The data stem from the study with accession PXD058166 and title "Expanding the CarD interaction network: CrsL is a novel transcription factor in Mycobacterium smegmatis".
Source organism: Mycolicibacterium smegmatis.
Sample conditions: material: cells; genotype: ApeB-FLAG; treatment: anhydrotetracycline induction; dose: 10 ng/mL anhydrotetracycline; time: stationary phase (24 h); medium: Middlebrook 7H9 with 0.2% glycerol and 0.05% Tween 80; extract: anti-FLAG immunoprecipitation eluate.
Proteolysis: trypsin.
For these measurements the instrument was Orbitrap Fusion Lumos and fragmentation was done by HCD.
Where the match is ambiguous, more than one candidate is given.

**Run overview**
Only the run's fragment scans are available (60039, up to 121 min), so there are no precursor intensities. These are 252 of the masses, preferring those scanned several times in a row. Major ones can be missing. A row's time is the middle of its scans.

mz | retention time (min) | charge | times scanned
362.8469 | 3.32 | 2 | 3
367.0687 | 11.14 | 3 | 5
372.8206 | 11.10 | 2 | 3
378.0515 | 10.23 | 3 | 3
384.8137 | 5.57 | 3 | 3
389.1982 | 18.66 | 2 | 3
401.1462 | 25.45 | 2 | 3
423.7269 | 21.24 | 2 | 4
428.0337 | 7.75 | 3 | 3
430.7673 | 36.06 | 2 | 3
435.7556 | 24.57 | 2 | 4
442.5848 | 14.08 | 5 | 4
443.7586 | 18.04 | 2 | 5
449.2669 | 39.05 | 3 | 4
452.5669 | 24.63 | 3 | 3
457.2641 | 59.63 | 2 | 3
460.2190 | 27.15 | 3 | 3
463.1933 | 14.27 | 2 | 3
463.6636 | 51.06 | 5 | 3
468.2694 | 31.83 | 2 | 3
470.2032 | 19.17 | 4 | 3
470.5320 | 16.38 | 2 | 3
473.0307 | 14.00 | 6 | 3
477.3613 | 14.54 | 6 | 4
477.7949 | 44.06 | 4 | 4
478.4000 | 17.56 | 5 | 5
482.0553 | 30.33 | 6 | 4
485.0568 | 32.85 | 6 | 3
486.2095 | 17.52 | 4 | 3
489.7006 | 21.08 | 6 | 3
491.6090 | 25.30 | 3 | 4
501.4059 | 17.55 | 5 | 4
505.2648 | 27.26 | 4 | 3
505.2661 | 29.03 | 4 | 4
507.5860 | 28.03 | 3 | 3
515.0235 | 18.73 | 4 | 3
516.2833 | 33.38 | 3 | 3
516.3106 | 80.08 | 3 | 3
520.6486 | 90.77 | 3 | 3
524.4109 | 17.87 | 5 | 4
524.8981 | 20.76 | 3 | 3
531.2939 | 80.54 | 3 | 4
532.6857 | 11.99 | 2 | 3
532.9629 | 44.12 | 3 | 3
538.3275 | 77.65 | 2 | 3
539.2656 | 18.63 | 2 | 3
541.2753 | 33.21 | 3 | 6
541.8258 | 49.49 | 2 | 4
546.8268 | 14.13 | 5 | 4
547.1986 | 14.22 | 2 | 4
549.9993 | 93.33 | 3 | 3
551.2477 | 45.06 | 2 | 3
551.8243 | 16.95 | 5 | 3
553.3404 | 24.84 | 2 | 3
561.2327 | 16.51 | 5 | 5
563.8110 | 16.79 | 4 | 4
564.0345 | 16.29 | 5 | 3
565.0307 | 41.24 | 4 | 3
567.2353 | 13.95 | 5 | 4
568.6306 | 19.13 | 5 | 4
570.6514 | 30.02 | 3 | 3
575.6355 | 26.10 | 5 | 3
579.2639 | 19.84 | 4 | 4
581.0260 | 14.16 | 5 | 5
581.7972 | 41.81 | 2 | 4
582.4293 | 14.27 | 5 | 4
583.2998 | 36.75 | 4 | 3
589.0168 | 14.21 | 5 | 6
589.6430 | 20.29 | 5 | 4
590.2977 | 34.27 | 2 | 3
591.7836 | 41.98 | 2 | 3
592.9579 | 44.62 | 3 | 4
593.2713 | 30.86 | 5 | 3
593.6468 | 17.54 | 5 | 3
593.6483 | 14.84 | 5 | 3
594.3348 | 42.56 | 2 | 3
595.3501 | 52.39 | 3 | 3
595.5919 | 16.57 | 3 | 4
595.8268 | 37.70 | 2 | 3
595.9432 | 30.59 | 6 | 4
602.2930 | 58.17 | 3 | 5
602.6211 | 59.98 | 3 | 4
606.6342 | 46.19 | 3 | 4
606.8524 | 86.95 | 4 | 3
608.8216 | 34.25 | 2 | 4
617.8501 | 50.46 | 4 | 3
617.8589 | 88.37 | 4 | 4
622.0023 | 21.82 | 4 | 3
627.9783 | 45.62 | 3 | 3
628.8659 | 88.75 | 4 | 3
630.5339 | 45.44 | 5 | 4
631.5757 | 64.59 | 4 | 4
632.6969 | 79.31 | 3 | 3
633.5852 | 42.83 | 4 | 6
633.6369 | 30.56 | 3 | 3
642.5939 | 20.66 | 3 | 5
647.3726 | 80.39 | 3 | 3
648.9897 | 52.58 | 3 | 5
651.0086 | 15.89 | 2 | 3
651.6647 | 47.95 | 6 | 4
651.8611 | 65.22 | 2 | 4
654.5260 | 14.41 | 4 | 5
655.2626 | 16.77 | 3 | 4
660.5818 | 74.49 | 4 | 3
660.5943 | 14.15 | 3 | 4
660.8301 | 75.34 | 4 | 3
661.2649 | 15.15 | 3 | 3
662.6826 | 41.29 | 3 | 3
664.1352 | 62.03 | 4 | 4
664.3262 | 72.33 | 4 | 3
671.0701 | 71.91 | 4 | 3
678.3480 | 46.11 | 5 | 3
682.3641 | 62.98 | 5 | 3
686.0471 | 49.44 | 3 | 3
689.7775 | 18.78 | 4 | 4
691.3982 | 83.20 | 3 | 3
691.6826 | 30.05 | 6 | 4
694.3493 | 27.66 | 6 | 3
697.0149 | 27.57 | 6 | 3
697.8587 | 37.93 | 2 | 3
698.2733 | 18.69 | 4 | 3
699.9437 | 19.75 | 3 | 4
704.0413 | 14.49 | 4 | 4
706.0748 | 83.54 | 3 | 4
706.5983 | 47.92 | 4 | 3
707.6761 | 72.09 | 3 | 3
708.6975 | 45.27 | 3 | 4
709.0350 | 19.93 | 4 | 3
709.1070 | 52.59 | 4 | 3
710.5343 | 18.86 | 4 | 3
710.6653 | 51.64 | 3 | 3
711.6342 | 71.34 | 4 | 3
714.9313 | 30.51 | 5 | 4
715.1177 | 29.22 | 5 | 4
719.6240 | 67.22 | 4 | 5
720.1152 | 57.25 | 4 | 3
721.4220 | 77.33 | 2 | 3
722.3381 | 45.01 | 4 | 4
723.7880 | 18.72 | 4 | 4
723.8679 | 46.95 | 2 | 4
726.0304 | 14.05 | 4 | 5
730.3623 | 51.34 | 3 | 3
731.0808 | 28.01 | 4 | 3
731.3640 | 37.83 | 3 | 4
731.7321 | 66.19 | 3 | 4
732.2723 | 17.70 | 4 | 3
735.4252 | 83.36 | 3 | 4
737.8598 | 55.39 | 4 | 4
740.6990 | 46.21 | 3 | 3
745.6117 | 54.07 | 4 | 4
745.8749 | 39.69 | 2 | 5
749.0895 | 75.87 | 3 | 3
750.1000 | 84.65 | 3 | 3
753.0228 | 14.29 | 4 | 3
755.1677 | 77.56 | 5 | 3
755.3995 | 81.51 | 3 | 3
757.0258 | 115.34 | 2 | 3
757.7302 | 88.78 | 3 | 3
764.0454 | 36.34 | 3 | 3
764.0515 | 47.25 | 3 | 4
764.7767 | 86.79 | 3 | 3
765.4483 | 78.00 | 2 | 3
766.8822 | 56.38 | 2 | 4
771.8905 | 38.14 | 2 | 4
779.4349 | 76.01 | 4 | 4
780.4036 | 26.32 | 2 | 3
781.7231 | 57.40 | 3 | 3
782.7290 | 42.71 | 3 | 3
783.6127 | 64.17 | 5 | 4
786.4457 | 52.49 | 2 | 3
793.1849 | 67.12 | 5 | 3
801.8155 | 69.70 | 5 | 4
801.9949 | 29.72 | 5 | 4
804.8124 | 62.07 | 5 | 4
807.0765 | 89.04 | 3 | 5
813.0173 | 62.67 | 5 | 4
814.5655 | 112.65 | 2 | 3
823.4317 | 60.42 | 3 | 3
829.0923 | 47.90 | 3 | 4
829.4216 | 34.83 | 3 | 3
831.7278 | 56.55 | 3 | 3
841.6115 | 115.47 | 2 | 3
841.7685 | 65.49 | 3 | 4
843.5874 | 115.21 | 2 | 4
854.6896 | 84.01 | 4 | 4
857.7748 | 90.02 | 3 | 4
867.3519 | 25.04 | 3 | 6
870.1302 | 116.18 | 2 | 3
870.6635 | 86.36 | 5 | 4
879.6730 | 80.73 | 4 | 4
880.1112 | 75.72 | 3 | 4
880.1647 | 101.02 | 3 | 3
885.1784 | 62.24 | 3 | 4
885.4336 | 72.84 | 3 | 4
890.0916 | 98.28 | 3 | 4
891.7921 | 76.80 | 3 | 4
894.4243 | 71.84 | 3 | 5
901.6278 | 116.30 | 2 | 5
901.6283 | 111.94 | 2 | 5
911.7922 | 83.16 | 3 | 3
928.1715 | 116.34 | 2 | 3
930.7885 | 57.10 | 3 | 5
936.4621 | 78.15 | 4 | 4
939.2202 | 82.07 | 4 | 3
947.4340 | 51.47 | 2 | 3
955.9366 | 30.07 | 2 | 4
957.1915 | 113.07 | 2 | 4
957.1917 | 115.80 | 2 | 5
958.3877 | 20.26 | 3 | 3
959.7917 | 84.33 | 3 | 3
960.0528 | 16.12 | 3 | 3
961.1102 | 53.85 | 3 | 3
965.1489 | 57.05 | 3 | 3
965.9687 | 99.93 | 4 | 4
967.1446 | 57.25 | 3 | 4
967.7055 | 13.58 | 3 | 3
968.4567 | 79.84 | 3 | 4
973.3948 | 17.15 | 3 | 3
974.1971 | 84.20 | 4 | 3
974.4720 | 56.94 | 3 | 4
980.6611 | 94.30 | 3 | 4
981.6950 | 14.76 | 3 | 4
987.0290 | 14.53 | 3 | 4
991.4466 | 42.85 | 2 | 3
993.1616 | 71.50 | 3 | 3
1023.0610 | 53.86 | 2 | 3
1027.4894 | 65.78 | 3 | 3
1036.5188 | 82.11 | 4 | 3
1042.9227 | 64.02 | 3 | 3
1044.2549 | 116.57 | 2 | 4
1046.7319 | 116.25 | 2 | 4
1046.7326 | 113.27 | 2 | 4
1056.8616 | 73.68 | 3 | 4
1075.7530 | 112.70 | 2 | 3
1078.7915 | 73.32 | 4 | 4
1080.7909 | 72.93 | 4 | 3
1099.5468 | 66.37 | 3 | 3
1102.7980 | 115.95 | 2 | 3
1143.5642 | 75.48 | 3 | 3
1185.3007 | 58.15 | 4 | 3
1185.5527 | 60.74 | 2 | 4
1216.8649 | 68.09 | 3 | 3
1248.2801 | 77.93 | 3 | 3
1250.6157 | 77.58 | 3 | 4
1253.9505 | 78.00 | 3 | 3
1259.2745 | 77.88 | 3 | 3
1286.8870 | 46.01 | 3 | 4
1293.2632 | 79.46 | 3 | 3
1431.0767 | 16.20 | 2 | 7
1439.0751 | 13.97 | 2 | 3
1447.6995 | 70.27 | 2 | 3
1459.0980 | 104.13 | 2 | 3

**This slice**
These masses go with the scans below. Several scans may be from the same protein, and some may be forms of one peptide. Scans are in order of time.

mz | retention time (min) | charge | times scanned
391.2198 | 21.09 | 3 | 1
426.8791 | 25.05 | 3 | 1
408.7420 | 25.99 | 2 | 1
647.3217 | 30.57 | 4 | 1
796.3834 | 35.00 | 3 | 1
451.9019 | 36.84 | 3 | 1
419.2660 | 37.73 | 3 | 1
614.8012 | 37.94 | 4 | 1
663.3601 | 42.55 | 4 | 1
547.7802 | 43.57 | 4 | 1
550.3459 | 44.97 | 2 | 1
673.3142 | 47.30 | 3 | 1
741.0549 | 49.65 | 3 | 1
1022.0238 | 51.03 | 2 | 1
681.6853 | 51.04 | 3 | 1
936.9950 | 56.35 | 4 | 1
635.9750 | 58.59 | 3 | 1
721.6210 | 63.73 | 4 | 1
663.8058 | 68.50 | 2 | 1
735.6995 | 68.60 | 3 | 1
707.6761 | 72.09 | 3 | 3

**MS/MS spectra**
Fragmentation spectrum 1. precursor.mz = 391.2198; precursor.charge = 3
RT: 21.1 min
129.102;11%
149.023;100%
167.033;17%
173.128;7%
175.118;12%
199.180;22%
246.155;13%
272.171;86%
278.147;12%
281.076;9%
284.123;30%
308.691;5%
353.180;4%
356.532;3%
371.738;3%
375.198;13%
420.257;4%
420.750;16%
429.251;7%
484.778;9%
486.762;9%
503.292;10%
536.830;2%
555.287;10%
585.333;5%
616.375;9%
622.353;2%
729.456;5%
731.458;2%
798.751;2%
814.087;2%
Fragment assignments:
ion	m/z
y1+	175.12
y2+	246.16
y3+	375.20
y4+	503.29
y5+	616.38
y5++	308.69
y6+	729.46
y7-H2O++	420.26
y7-NH3++	420.75
y8-H2O++	484.78
Possible sequences:
1. NAEQLLKEAR (0.99)
Protein: UspA domain protein (MSMEI_3854, I7G3Z3)

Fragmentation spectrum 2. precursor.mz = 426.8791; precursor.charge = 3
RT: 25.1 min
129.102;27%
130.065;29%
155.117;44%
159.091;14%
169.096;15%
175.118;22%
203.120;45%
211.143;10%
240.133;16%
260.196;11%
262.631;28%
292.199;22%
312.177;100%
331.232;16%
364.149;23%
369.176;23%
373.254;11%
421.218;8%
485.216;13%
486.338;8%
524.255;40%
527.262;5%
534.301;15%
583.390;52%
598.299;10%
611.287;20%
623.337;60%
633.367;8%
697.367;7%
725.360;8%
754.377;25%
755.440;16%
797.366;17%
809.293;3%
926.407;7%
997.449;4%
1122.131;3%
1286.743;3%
Fragment assignments:
ion	m/z
y1+	175.12
y2+	312.18
y4+	524.26
y4++	262.63
y5+	611.29
y6+	797.37
y7+	926.41
y8+	997.45
b2+	211.14
int PAA	240.13
immonium W	159.09
Possible sequences:
1. LPAAEWSPDHR (0.99)
Protein: Uncharacterized protein (MSMEG_0070, A0QNK0)
Probable second peptide in the scan: VGDPIVVR, 2+, precursor 427.76. Ions: b4+ 369.18, y3+ 373.25, y4+ 486.34, y5+ 583.39, y7+ 755.44

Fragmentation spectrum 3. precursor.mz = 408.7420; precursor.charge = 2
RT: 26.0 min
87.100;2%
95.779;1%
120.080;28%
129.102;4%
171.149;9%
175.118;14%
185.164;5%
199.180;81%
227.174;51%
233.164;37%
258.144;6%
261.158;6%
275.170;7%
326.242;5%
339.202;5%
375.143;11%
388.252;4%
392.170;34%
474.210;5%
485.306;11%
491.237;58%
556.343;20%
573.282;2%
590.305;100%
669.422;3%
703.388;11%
Fragment assignments:
ion	m/z
y1+	175.12
y3+	392.17
y4+	491.24
y5+	590.31
y6+	703.39
b2+	227.17
b3+	326.24
y3-NH3+	375.14
y4-NH3+	474.21
y5-NH3+	573.28
a2+	199.18
Possible sequences:
1. LLVVGC(cam)R (0.99)
Protein: UspA domain protein (MSMEI_3854, I7G3Z3)

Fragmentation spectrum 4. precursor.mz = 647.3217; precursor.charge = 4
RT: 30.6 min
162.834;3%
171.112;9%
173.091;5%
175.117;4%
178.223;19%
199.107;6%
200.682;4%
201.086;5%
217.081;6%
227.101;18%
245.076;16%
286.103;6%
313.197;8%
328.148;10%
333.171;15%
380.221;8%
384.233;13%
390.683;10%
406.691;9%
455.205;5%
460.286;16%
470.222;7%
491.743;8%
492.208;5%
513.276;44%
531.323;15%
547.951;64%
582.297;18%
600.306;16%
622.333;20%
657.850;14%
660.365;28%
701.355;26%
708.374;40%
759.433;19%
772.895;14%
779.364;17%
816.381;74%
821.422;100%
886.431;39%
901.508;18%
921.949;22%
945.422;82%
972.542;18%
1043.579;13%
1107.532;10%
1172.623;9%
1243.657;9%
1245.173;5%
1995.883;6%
Fragment assignments:
ion	m/z
y5+	460.29
y6+	531.32
y7+	660.37
y8+	759.43
y8++	380.22
y10+	901.51
y11+	972.54
y12+	1043.58
y13+	1172.62
y14+	1243.66
y14++	622.33
y15++	657.85
y16++	708.37
y17++	772.90
y18++	821.42
y18+++	547.95
b3+	313.20
b4+	384.23
b5+	513.28
b6+	600.31
b7+	701.36
b8+	816.38
b9+	945.42
b6-H2O+	582.30
int VA	171.11
int TA	173.09
int EP-CO	199.11
int AE	201.09
int ES	217.08
int EP	227.10
int DE	245.08
int PET	328.15
int PETAA	470.22
Possible sequences:
1. RGVAESTDEPETAAEAAAAVEAGGKAK (0.99)
Protein: Protein translocase subunit SecE (secE, I7G5B1)

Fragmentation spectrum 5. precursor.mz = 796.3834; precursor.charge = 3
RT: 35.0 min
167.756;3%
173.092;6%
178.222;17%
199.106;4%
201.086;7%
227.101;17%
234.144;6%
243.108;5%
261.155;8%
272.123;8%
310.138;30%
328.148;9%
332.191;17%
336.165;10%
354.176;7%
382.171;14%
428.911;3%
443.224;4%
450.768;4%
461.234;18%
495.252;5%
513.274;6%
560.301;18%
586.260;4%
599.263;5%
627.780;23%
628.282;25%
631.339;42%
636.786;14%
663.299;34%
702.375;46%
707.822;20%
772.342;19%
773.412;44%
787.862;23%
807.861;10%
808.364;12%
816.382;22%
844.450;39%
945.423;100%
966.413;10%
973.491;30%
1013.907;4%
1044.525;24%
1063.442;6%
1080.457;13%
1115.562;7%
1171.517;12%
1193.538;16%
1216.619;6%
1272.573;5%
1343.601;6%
Against scan 4, this peptide measures about 199.13 Da lighter. Shared peaks include scan 4's b5+, b8+ and b9+. Moved by the same mass: that scan's y5+ to 261.16 (y3+ here), y6+ to 332.19 (y4+ here), y7+ to 461.23 (y5+ here), y8+ to 560.30 (y6+ here), y10+ to 702.38 (y8+ here).
Fragment assignments:
ion	m/z
y3+	261.16
y4+	332.19
y5+	461.23
y6+	560.30
y7+	631.34
y8+	702.38
y9+	773.41
y10+	844.45
y11+	973.49
y12+	1044.53
y13+	1115.56
y14+	1216.62
b5+	513.27
b8+	816.38
b9+	945.42
b11+	1171.52
b11++	586.26
b12+	1272.57
b12++	636.79
b13+	1343.60
b14++	707.82
b15++	772.34
b16++	807.86
y5-H2O+	443.22
b12-H2O++	627.78
b13-H2O++	663.30
int TA	173.09
int EP-CO	199.11
int AE	201.09
int EP	227.10
int AAE	272.12
int PET-H2O	310.14
int PET	328.15
int PETAAE	599.26
b12-H2O++ isotope	628.28
b16++ isotope	808.36
Possible sequences:
1. RGVAESTDEPETAAEAAAAVEAGGK (0.99)
Protein: Protein translocase subunit SecE (secE, I7G5B1)

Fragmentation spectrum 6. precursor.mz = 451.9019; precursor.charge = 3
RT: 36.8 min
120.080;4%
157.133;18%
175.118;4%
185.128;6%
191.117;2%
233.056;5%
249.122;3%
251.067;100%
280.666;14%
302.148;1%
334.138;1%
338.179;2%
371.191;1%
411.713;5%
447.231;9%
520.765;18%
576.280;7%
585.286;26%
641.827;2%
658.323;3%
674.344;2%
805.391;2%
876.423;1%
Fragment assignments:
ion	m/z
y1+	175.12
y5++	280.67
y6++	338.18
y7++	411.71
y8++	447.23
y9++	520.77
y10++	585.29
y11++	641.83
b2+	185.13
y6-NH3+	658.32
y7-NH3+	805.39
y8-NH3+	876.42
y10-H2O++	576.28
a2+	157.13
int AFD	334.14
immonium F	120.08
Possible sequences:
1. ALEFAFDAASRR (0.99)
Protein: UspA domain protein (MSMEI_3854, I7G3Z3)

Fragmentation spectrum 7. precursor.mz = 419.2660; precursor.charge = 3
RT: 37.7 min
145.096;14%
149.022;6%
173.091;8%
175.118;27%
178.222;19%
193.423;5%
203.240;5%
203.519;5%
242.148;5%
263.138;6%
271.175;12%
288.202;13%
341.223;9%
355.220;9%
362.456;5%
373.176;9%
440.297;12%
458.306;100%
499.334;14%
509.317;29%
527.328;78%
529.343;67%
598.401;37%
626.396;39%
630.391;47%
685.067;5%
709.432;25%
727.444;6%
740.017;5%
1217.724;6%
Fragment assignments:
ion	m/z
y1+	175.12
y2+	288.20
y4+	458.31
y5+	529.34
y6+	630.39
b4+	440.30
b5+	527.33
b6+	626.40
b7+	727.44
y2-NH3+	271.18
b5-H2O+	509.32
b7-H2O+	709.43
b7-H2O++	355.22
a5+	499.33
a6+	598.40
int TA-CO	145.10
int TA	173.09
int AGL	242.15
Possible sequences:
1. RLLGSVTAGLIR (0.99)
Protein: UspA domain protein (MSMEI_3854, I7G3Z3)

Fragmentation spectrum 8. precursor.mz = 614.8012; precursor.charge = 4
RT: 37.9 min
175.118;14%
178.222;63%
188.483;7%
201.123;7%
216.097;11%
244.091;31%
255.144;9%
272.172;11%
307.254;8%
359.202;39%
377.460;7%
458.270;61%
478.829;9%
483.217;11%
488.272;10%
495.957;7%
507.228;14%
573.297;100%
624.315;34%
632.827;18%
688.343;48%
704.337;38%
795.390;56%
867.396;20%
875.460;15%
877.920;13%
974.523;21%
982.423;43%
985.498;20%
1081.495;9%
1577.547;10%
Fragment assignments:
ion	m/z
y1+	175.12
y2+	272.17
y3+	359.20
y4+	458.27
y5+	573.30
y6+	704.34
y7+	867.40
y8+	982.42
y9+	1081.50
b8+	875.46
b9+	974.52
b12++	624.32
b13++	688.34
b15++	795.39
y2-NH3+	255.14
int DQ-CO	216.10
int DQ	244.09
Possible sequences:
1. KKGGEVEFVSADQVDYMDVSPR (0.99)
Protein: DNA-directed RNA polymerase subunit beta (rpoB, P60281)

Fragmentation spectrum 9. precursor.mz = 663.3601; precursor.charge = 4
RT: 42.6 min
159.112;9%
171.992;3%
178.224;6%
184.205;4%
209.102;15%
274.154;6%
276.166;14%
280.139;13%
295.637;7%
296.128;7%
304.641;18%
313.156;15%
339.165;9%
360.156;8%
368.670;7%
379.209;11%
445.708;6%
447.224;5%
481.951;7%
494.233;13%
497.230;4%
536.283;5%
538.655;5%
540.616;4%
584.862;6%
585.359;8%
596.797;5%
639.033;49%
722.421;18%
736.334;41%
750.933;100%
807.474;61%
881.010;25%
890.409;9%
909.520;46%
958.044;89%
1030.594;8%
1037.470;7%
Fragment assignments:
ion	m/z
y2+	276.17
y10++	584.86
y12++	722.42
y12+++	481.95
y13++	750.93
y14++	807.47
y14+++	538.66
y15++	881.01
y16++	909.52
y17++	958.04
y17+++	639.03
b2+	209.10
b3+	280.14
b4+	379.21
b5+	494.23
b6++	304.64
b7+	736.33
b7++	368.67
b9+	890.41
b9++	445.71
b10+	1037.47
b6-H2O++	295.64
b6-NH3++	296.13
b7-NH3++	360.16
y10++ isotope	585.36
Possible sequences:
1. AHAVDNQPGFLGFQLLRPVKGETR (0.99)
Protein: Antibiotic biosynthesis monooxygenase (MSMEI_5928, I7GFE7)

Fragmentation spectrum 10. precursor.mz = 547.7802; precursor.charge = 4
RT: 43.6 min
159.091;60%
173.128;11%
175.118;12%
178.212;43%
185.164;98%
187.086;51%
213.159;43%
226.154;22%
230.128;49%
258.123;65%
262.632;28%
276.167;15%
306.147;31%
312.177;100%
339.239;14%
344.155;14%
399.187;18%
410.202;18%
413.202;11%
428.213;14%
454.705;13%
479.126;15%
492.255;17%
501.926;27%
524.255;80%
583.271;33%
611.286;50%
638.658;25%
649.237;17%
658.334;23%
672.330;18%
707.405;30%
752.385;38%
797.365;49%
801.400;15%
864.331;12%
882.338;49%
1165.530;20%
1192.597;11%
Against scan 2, the neutral mass is about 909.48 Da heavier. Recurring here: scan 2's y1+, y2+, y4+, y4++, y5+ and y6+.
Fragment assignments:
ion	m/z
y1+	175.12
y2+	312.18
y4+	524.26
y4++	262.63
y5+	611.29
y5++	306.15
y6+	797.37
y6++	399.19
y10+	1165.53
y10++	583.27
y13++	752.39
y13+++	501.93
b2+	258.12
y7-H2O++	454.71
a2+	230.13
int PK	226.15
int PKL	339.24
int QALD	428.21
immonium W	159.09
Possible sequences:
1. AWQALDPKLPAAEWSPDHR (0.90)
Protein: Uncharacterized protein (MSMEG_0070, A0QNK0)

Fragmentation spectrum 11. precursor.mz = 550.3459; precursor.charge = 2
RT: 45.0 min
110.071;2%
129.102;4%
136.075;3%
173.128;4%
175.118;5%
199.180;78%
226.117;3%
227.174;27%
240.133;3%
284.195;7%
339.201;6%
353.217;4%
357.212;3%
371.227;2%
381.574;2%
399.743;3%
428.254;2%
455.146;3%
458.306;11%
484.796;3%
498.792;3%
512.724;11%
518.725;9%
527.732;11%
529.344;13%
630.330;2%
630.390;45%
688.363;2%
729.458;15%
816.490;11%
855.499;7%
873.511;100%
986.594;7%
Compared with scan 7, the neutral mass is about 156.10 Da lighter. Shared peaks include scan 7's y1+, y4+, y5+ and y6+. Moved by the same mass: that scan's b4+ to 284.20 (b3+ here), b5+ to 371.23 (b4+ here).
Fragment assignments:
ion	m/z
y1+	175.12
y4+	458.31
y5+	529.34
y6+	630.39
y7+	729.46
y8+	816.49
y9+	873.51
y10+	986.59
b2+	227.17
b3+	284.20
b4+	371.23
y8-H2O++	399.74
y9-H2O+	855.50
y9-H2O++	428.25
y10-H2O++	484.80
b4-H2O+	353.22
a2+	199.18
int LGSV	357.21
Possible sequences:
1. LLGSVTAGLIR (0.99)
Protein: UspA domain protein (MSMEI_3854, I7G3Z3)

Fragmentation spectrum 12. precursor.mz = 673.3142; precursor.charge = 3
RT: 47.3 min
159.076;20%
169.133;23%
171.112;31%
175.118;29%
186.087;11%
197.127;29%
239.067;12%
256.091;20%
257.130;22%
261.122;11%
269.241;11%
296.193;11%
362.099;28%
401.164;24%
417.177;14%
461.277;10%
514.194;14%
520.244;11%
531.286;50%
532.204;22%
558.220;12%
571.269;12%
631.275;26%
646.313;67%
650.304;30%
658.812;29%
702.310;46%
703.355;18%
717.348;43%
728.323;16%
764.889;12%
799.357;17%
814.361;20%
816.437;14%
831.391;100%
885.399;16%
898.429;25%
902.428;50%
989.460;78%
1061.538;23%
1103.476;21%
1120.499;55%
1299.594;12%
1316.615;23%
Fragment assignments:
ion	m/z
y1+	175.12
y4+	531.29
y5+	646.31
y6+	717.35
y7+	831.39
y8+	902.43
y9+	989.46
y10+	1120.50
y12+	1316.62
y12++	658.81
b2+	171.11
b4+	417.18
b5+	532.20
b6+	631.28
b7+	702.31
b8+	799.36
b9+	898.43
y7-NH3+	814.36
y8-NH3+	885.40
y10-NH3+	1103.48
y12-NH3+	1299.59
y12-NH3++	650.30
b5-H2O+	514.19
int SA	159.08
int PV-CO	169.13
int AN	186.09
int PV	197.13
int MDD	362.10
int DDVA	401.16
Possible sequences:
1. AVMDDVAPVMSANADNLER (0.99)
Protein: Uncharacterized protein (MSMEG_0070, A0QNK0)

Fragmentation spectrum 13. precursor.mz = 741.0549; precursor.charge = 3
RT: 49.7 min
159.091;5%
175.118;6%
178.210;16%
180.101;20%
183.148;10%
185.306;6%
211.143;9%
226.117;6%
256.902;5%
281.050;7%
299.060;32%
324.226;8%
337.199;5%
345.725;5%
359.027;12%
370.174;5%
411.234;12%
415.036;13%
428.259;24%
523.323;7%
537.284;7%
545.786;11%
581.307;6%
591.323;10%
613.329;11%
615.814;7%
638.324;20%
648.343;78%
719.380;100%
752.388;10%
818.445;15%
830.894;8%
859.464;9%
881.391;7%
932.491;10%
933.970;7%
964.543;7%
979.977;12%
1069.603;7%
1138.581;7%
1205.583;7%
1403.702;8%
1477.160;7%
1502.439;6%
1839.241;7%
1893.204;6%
Fragment assignments:
ion	m/z
y1+	175.12
y4+	428.26
y5+	591.32
y6+	648.34
y7+	719.38
y8+	818.45
y9+	932.49
y12+	1205.58
b3+	226.12
b6+	523.32
b14+	1403.70
y4-NH3+	411.23
int PL-CO	183.15
int PL	211.14
int PLL	324.23
immonium W	159.09
Possible sequences:
1. GAPLLAVHAWSDANVAGYPGVR (0.90)
Protein: UspA domain protein (MSMEI_3854, I7G3Z3)

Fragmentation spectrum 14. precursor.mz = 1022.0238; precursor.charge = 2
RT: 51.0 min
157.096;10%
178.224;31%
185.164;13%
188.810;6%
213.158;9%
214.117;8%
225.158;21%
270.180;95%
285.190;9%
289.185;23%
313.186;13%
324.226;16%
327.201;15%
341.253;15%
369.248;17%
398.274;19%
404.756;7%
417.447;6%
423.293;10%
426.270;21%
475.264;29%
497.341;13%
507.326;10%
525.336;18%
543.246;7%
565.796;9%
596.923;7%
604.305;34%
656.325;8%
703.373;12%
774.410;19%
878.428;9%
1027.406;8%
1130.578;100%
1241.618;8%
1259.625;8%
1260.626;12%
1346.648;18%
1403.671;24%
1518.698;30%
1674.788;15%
Fragment assignments:
ion	m/z
y3+	289.19
y4+	475.26
y5+	604.31
y6+	703.37
y7+	774.41
y11+	1130.58
y11++	565.80
y12+	1259.63
y13+	1346.65
y14+	1403.67
y15+	1518.70
y17+	1674.79
b2+	157.10
b3+	270.18
b4+	369.25
b5+	426.27
b6+	525.34
y12-H2O+	1241.62
y18-H2O++	878.43
b6-H2O+	507.33
a4+	341.25
a5+	398.27
a6+	497.34
int VL-CO	185.16
int VL	213.16
y12+ isotope	1260.63
Possible sequences:
1. GVLVGVDGSEPSTAAVEWAAK (0.99)
Protein: UspA domain protein (MSMEI_3854, I7G3Z3)

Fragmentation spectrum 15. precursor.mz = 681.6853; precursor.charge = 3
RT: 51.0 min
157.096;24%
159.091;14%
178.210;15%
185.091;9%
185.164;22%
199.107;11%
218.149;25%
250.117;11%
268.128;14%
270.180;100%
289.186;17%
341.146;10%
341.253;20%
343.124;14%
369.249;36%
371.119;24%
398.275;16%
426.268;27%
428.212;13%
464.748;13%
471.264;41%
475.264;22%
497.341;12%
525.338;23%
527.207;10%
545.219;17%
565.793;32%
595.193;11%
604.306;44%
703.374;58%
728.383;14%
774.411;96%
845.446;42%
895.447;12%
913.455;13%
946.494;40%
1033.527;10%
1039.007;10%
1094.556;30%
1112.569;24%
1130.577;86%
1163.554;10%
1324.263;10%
The same neutral mass as scan 14, in a different charge state and at about the same time. Recurring here: scan 14's b6+, y3+, y4+, y5+, y6+, y7+, y11+ and y11++.
Fragment assignments:
ion	m/z
y2+	218.15
y3+	289.19
y4+	475.26
y5+	604.31
y6+	703.37
y7+	774.41
y8+	845.45
y9+	946.49
y10+	1033.53
y11+	1130.58
y11++	565.79
b2+	157.10
b3+	270.18
b4+	369.25
b5+	426.27
b6+	525.34
b10+	913.46
y9-H2O++	464.75
y11-H2O+	1112.57
b10-H2O+	895.45
a4+	341.25
a5+	398.28
a6+	497.34
int PS	185.09
int PSTAA	428.21
immonium W	159.09
Possible sequences:
1. GVLVGVDGSEPSTAAVEWAAK (0.99)
Protein: UspA domain protein (MSMEI_3854, I7G3Z3)

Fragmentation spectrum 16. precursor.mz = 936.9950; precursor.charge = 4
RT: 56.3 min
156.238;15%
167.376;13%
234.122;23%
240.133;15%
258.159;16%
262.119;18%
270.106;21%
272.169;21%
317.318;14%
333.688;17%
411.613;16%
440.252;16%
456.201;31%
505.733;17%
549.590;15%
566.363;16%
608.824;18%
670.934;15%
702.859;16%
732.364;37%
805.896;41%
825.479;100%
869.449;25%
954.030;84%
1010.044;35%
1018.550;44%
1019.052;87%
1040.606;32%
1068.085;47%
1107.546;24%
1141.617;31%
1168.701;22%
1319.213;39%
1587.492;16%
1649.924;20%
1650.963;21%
Fragment assignments:
ion	m/z
y2+	272.17
y9+	1040.61
y10+	1168.70
y15++	825.48
y18++	954.03
y19++	1018.55
y20++	1068.09
y21++	1141.62
b2+	262.12
b8++	456.20
b9++	505.73
b14++	732.36
b15++	805.90
y19-NH3++	1010.04
a2+	234.12
int DGP	270.11
y19++ isotope	1019.05
Possible sequences:
1. NFDKDGPHVVTGPVFVEGAEPGDVLKIETLQAIPR (0.90)
Protein: Acetamidase/Formamidase (MSMEI_5212, I7GDZ0)

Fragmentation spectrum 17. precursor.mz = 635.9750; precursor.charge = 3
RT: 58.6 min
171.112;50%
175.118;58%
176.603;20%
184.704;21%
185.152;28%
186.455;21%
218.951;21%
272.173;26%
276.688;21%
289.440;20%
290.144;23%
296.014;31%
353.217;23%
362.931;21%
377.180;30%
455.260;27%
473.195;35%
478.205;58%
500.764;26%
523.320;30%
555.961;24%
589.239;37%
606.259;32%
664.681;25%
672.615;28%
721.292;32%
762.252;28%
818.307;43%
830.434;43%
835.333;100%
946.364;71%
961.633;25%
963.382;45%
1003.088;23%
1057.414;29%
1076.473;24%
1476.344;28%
Fragment assignments:
ion	m/z
y1+	175.12
y2+	290.14
y4+	478.21
y5+	606.26
y6+	721.29
y7+	835.33
y8+	963.38
y9+	1076.47
b2+	171.11
b5+	455.26
b8+	830.43
y5-NH3+	589.24
y7-NH3+	818.31
y8-NH3+	946.36
y8-H2O++	473.20
Possible sequences:
1. AVVNALDFLQNDQGMDR (0.99)
Protein: Acetamidase/Formamidase (MSMEI_5212, I7GDZ0)

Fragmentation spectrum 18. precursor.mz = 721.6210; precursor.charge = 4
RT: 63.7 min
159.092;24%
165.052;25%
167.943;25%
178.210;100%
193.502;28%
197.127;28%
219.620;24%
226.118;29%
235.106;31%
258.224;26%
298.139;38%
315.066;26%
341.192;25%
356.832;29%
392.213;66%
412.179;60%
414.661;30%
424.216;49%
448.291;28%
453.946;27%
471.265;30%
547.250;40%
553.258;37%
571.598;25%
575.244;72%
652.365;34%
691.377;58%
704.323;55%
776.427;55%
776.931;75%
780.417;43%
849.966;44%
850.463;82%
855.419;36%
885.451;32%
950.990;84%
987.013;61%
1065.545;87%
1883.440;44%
Fragment assignments:
ion	m/z
y3+	341.19
y13++	691.38
y15++	776.43
y16++	849.97
y18++	950.99
y21++	1065.55
b3-H2O+	226.12
y15++ isotope	776.93
y16++ isotope	850.46
Possible sequences:
1. ATAYAYLSAASDFAVSQVVDRTVGVHGK (0.60)
2. something unlisted (0.40)
Protein: Acetamidase/Formamidase (MSMEI_5212, I7GDZ0), if the peptide is right

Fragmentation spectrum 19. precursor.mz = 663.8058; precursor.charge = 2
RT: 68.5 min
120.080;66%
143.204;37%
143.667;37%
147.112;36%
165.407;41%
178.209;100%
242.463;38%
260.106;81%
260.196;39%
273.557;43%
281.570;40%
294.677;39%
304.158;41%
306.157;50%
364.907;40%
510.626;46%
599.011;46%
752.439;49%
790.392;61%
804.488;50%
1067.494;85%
Fragment assignments: none
Possible sequences: not identified

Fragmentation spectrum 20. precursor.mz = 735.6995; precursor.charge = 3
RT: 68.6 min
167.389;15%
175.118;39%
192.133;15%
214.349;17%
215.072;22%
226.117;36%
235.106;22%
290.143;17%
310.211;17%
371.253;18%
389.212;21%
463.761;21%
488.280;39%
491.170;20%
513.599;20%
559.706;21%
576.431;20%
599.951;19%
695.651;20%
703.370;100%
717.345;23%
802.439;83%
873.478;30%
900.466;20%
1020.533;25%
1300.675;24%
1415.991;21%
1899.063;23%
Fragment assignments:
ion	m/z
y1+	175.12
y2+	290.14
y3+	389.21
y4+	488.28
y6+	703.37
y7+	802.44
y8+	873.48
y9+	1020.53
y14-H2O++	717.35
b3-H2O+	226.12
int AY	235.11
Possible sequences:
1. ATAYAYLSAASDFAVSQVVDR (0.90)
Protein: Acetamidase/Formamidase (MSMEI_5212, I7GDZ0)

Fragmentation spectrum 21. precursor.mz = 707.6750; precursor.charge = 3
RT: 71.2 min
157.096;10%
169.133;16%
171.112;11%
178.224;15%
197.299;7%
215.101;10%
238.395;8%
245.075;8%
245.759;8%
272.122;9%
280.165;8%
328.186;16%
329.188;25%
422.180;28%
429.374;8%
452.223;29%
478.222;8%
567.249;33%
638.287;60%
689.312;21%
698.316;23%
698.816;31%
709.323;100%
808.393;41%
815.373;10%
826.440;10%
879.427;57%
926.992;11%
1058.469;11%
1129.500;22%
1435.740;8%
Fragment assignments:
ion	m/z
y3+	452.22
y4+	567.25
y5+	638.29
y6+	709.32
y7+	808.39
y8+	879.43
b2+	157.10
b3+	272.12
b8+	815.37
b10+	1058.47
b11+	1129.50
int AV	171.11
int VD	215.10
int DE	245.08
int DVL	328.19
Possible sequences:
1. GVDESDVLQDAIAVAADYNR (0.99)
Protein: Acetamidase/Formamidase (MSMEI_5212, I7GDZ0)

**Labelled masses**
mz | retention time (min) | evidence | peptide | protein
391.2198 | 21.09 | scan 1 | NAEQLLKEAR | UspA domain protein (I7G3Z3)
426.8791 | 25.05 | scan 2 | LPAAEWSPDHR | Uncharacterized protein (A0QNK0)
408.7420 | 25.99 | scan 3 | LLVVGC(cam)R | UspA domain protein (I7G3Z3)
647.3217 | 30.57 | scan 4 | RGVAESTDEPETAAEAAAAVEAGGKAK | secE
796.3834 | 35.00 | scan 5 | RGVAESTDEPETAAEAAAAVEAGGK | secE
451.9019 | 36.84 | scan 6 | ALEFAFDAASRR | UspA domain protein (I7G3Z3)
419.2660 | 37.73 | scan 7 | RLLGSVTAGLIR | UspA domain protein (I7G3Z3)
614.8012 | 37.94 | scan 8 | KKGGEVEFVSADQVDYMDVSPR | rpoB
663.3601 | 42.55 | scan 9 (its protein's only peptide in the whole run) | AHAVDNQPGFLGFQLLRPVKGETR | Antibiotic biosynthesis monooxygenase (I7GFE7) (rests on one peptide)
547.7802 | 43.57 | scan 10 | AWQALDPKLPAAEWSPDHR | Uncharacterized protein (A0QNK0)
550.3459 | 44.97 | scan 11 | LLGSVTAGLIR | UspA domain protein (I7G3Z3)
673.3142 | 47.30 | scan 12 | AVMDDVAPVMSANADNLER | Uncharacterized protein (A0QNK0)
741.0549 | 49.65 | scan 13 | GAPLLAVHAWSDANVAGYPGVR | UspA domain protein (I7G3Z3)
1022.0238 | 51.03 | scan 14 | GVLVGVDGSEPSTAAVEWAAK | UspA domain protein (I7G3Z3)
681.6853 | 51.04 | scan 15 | GVLVGVDGSEPSTAAVEWAAK | UspA domain protein (I7G3Z3)
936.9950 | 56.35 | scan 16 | NFDKDGPHVVTGPVFVEGAEPGDVLKIETLQAIPR | Acetamidase/Formamidase (I7GDZ0)
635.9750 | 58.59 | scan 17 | AVVNALDFLQNDQGMDR | Acetamidase/Formamidase (I7GDZ0)
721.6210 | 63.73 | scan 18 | ATAYAYLSAASDFAVSQVVDRTVGVHGK (uncertain) | Acetamidase/Formamidase (I7GDZ0), if the peptide is right
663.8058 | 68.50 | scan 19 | not assigned | -
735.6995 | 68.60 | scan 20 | ATAYAYLSAASDFAVSQVVDR | Acetamidase/Formamidase (I7GDZ0)
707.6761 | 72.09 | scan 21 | GVDESDVLQDAIAVAADYNR | Acetamidase/Formamidase (I7GDZ0)

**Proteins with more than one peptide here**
- Scans 1, 3, 6, 7, 11, 13, 14 and 15: 7 peptides of UspA domain protein (MSMEI_3854, I7G3Z3). These scans cover residues 9-29, 69-78, 115-121, 129-140 and 177-210 of its 296 residues.
- Scans 2, 10 and 12: 3 peptides of Uncharacterized protein (MSMEG_0070, A0QNK0). These scans cover residues 18-55 of its 111 residues.
- Scans 4 and 5: 2 peptides of Protein translocase subunit SecE (secE, I7G5B1). These scans cover residues 44-70 of its 144 residues.
- Scans 16, 17, 20 and 21: 4 peptides of Acetamidase/Formamidase (MSMEI_5212, I7GDZ0). These scans cover residues 165-184, 188-222 and 435-472 of its 487 residues. Scan 18 may belong here too.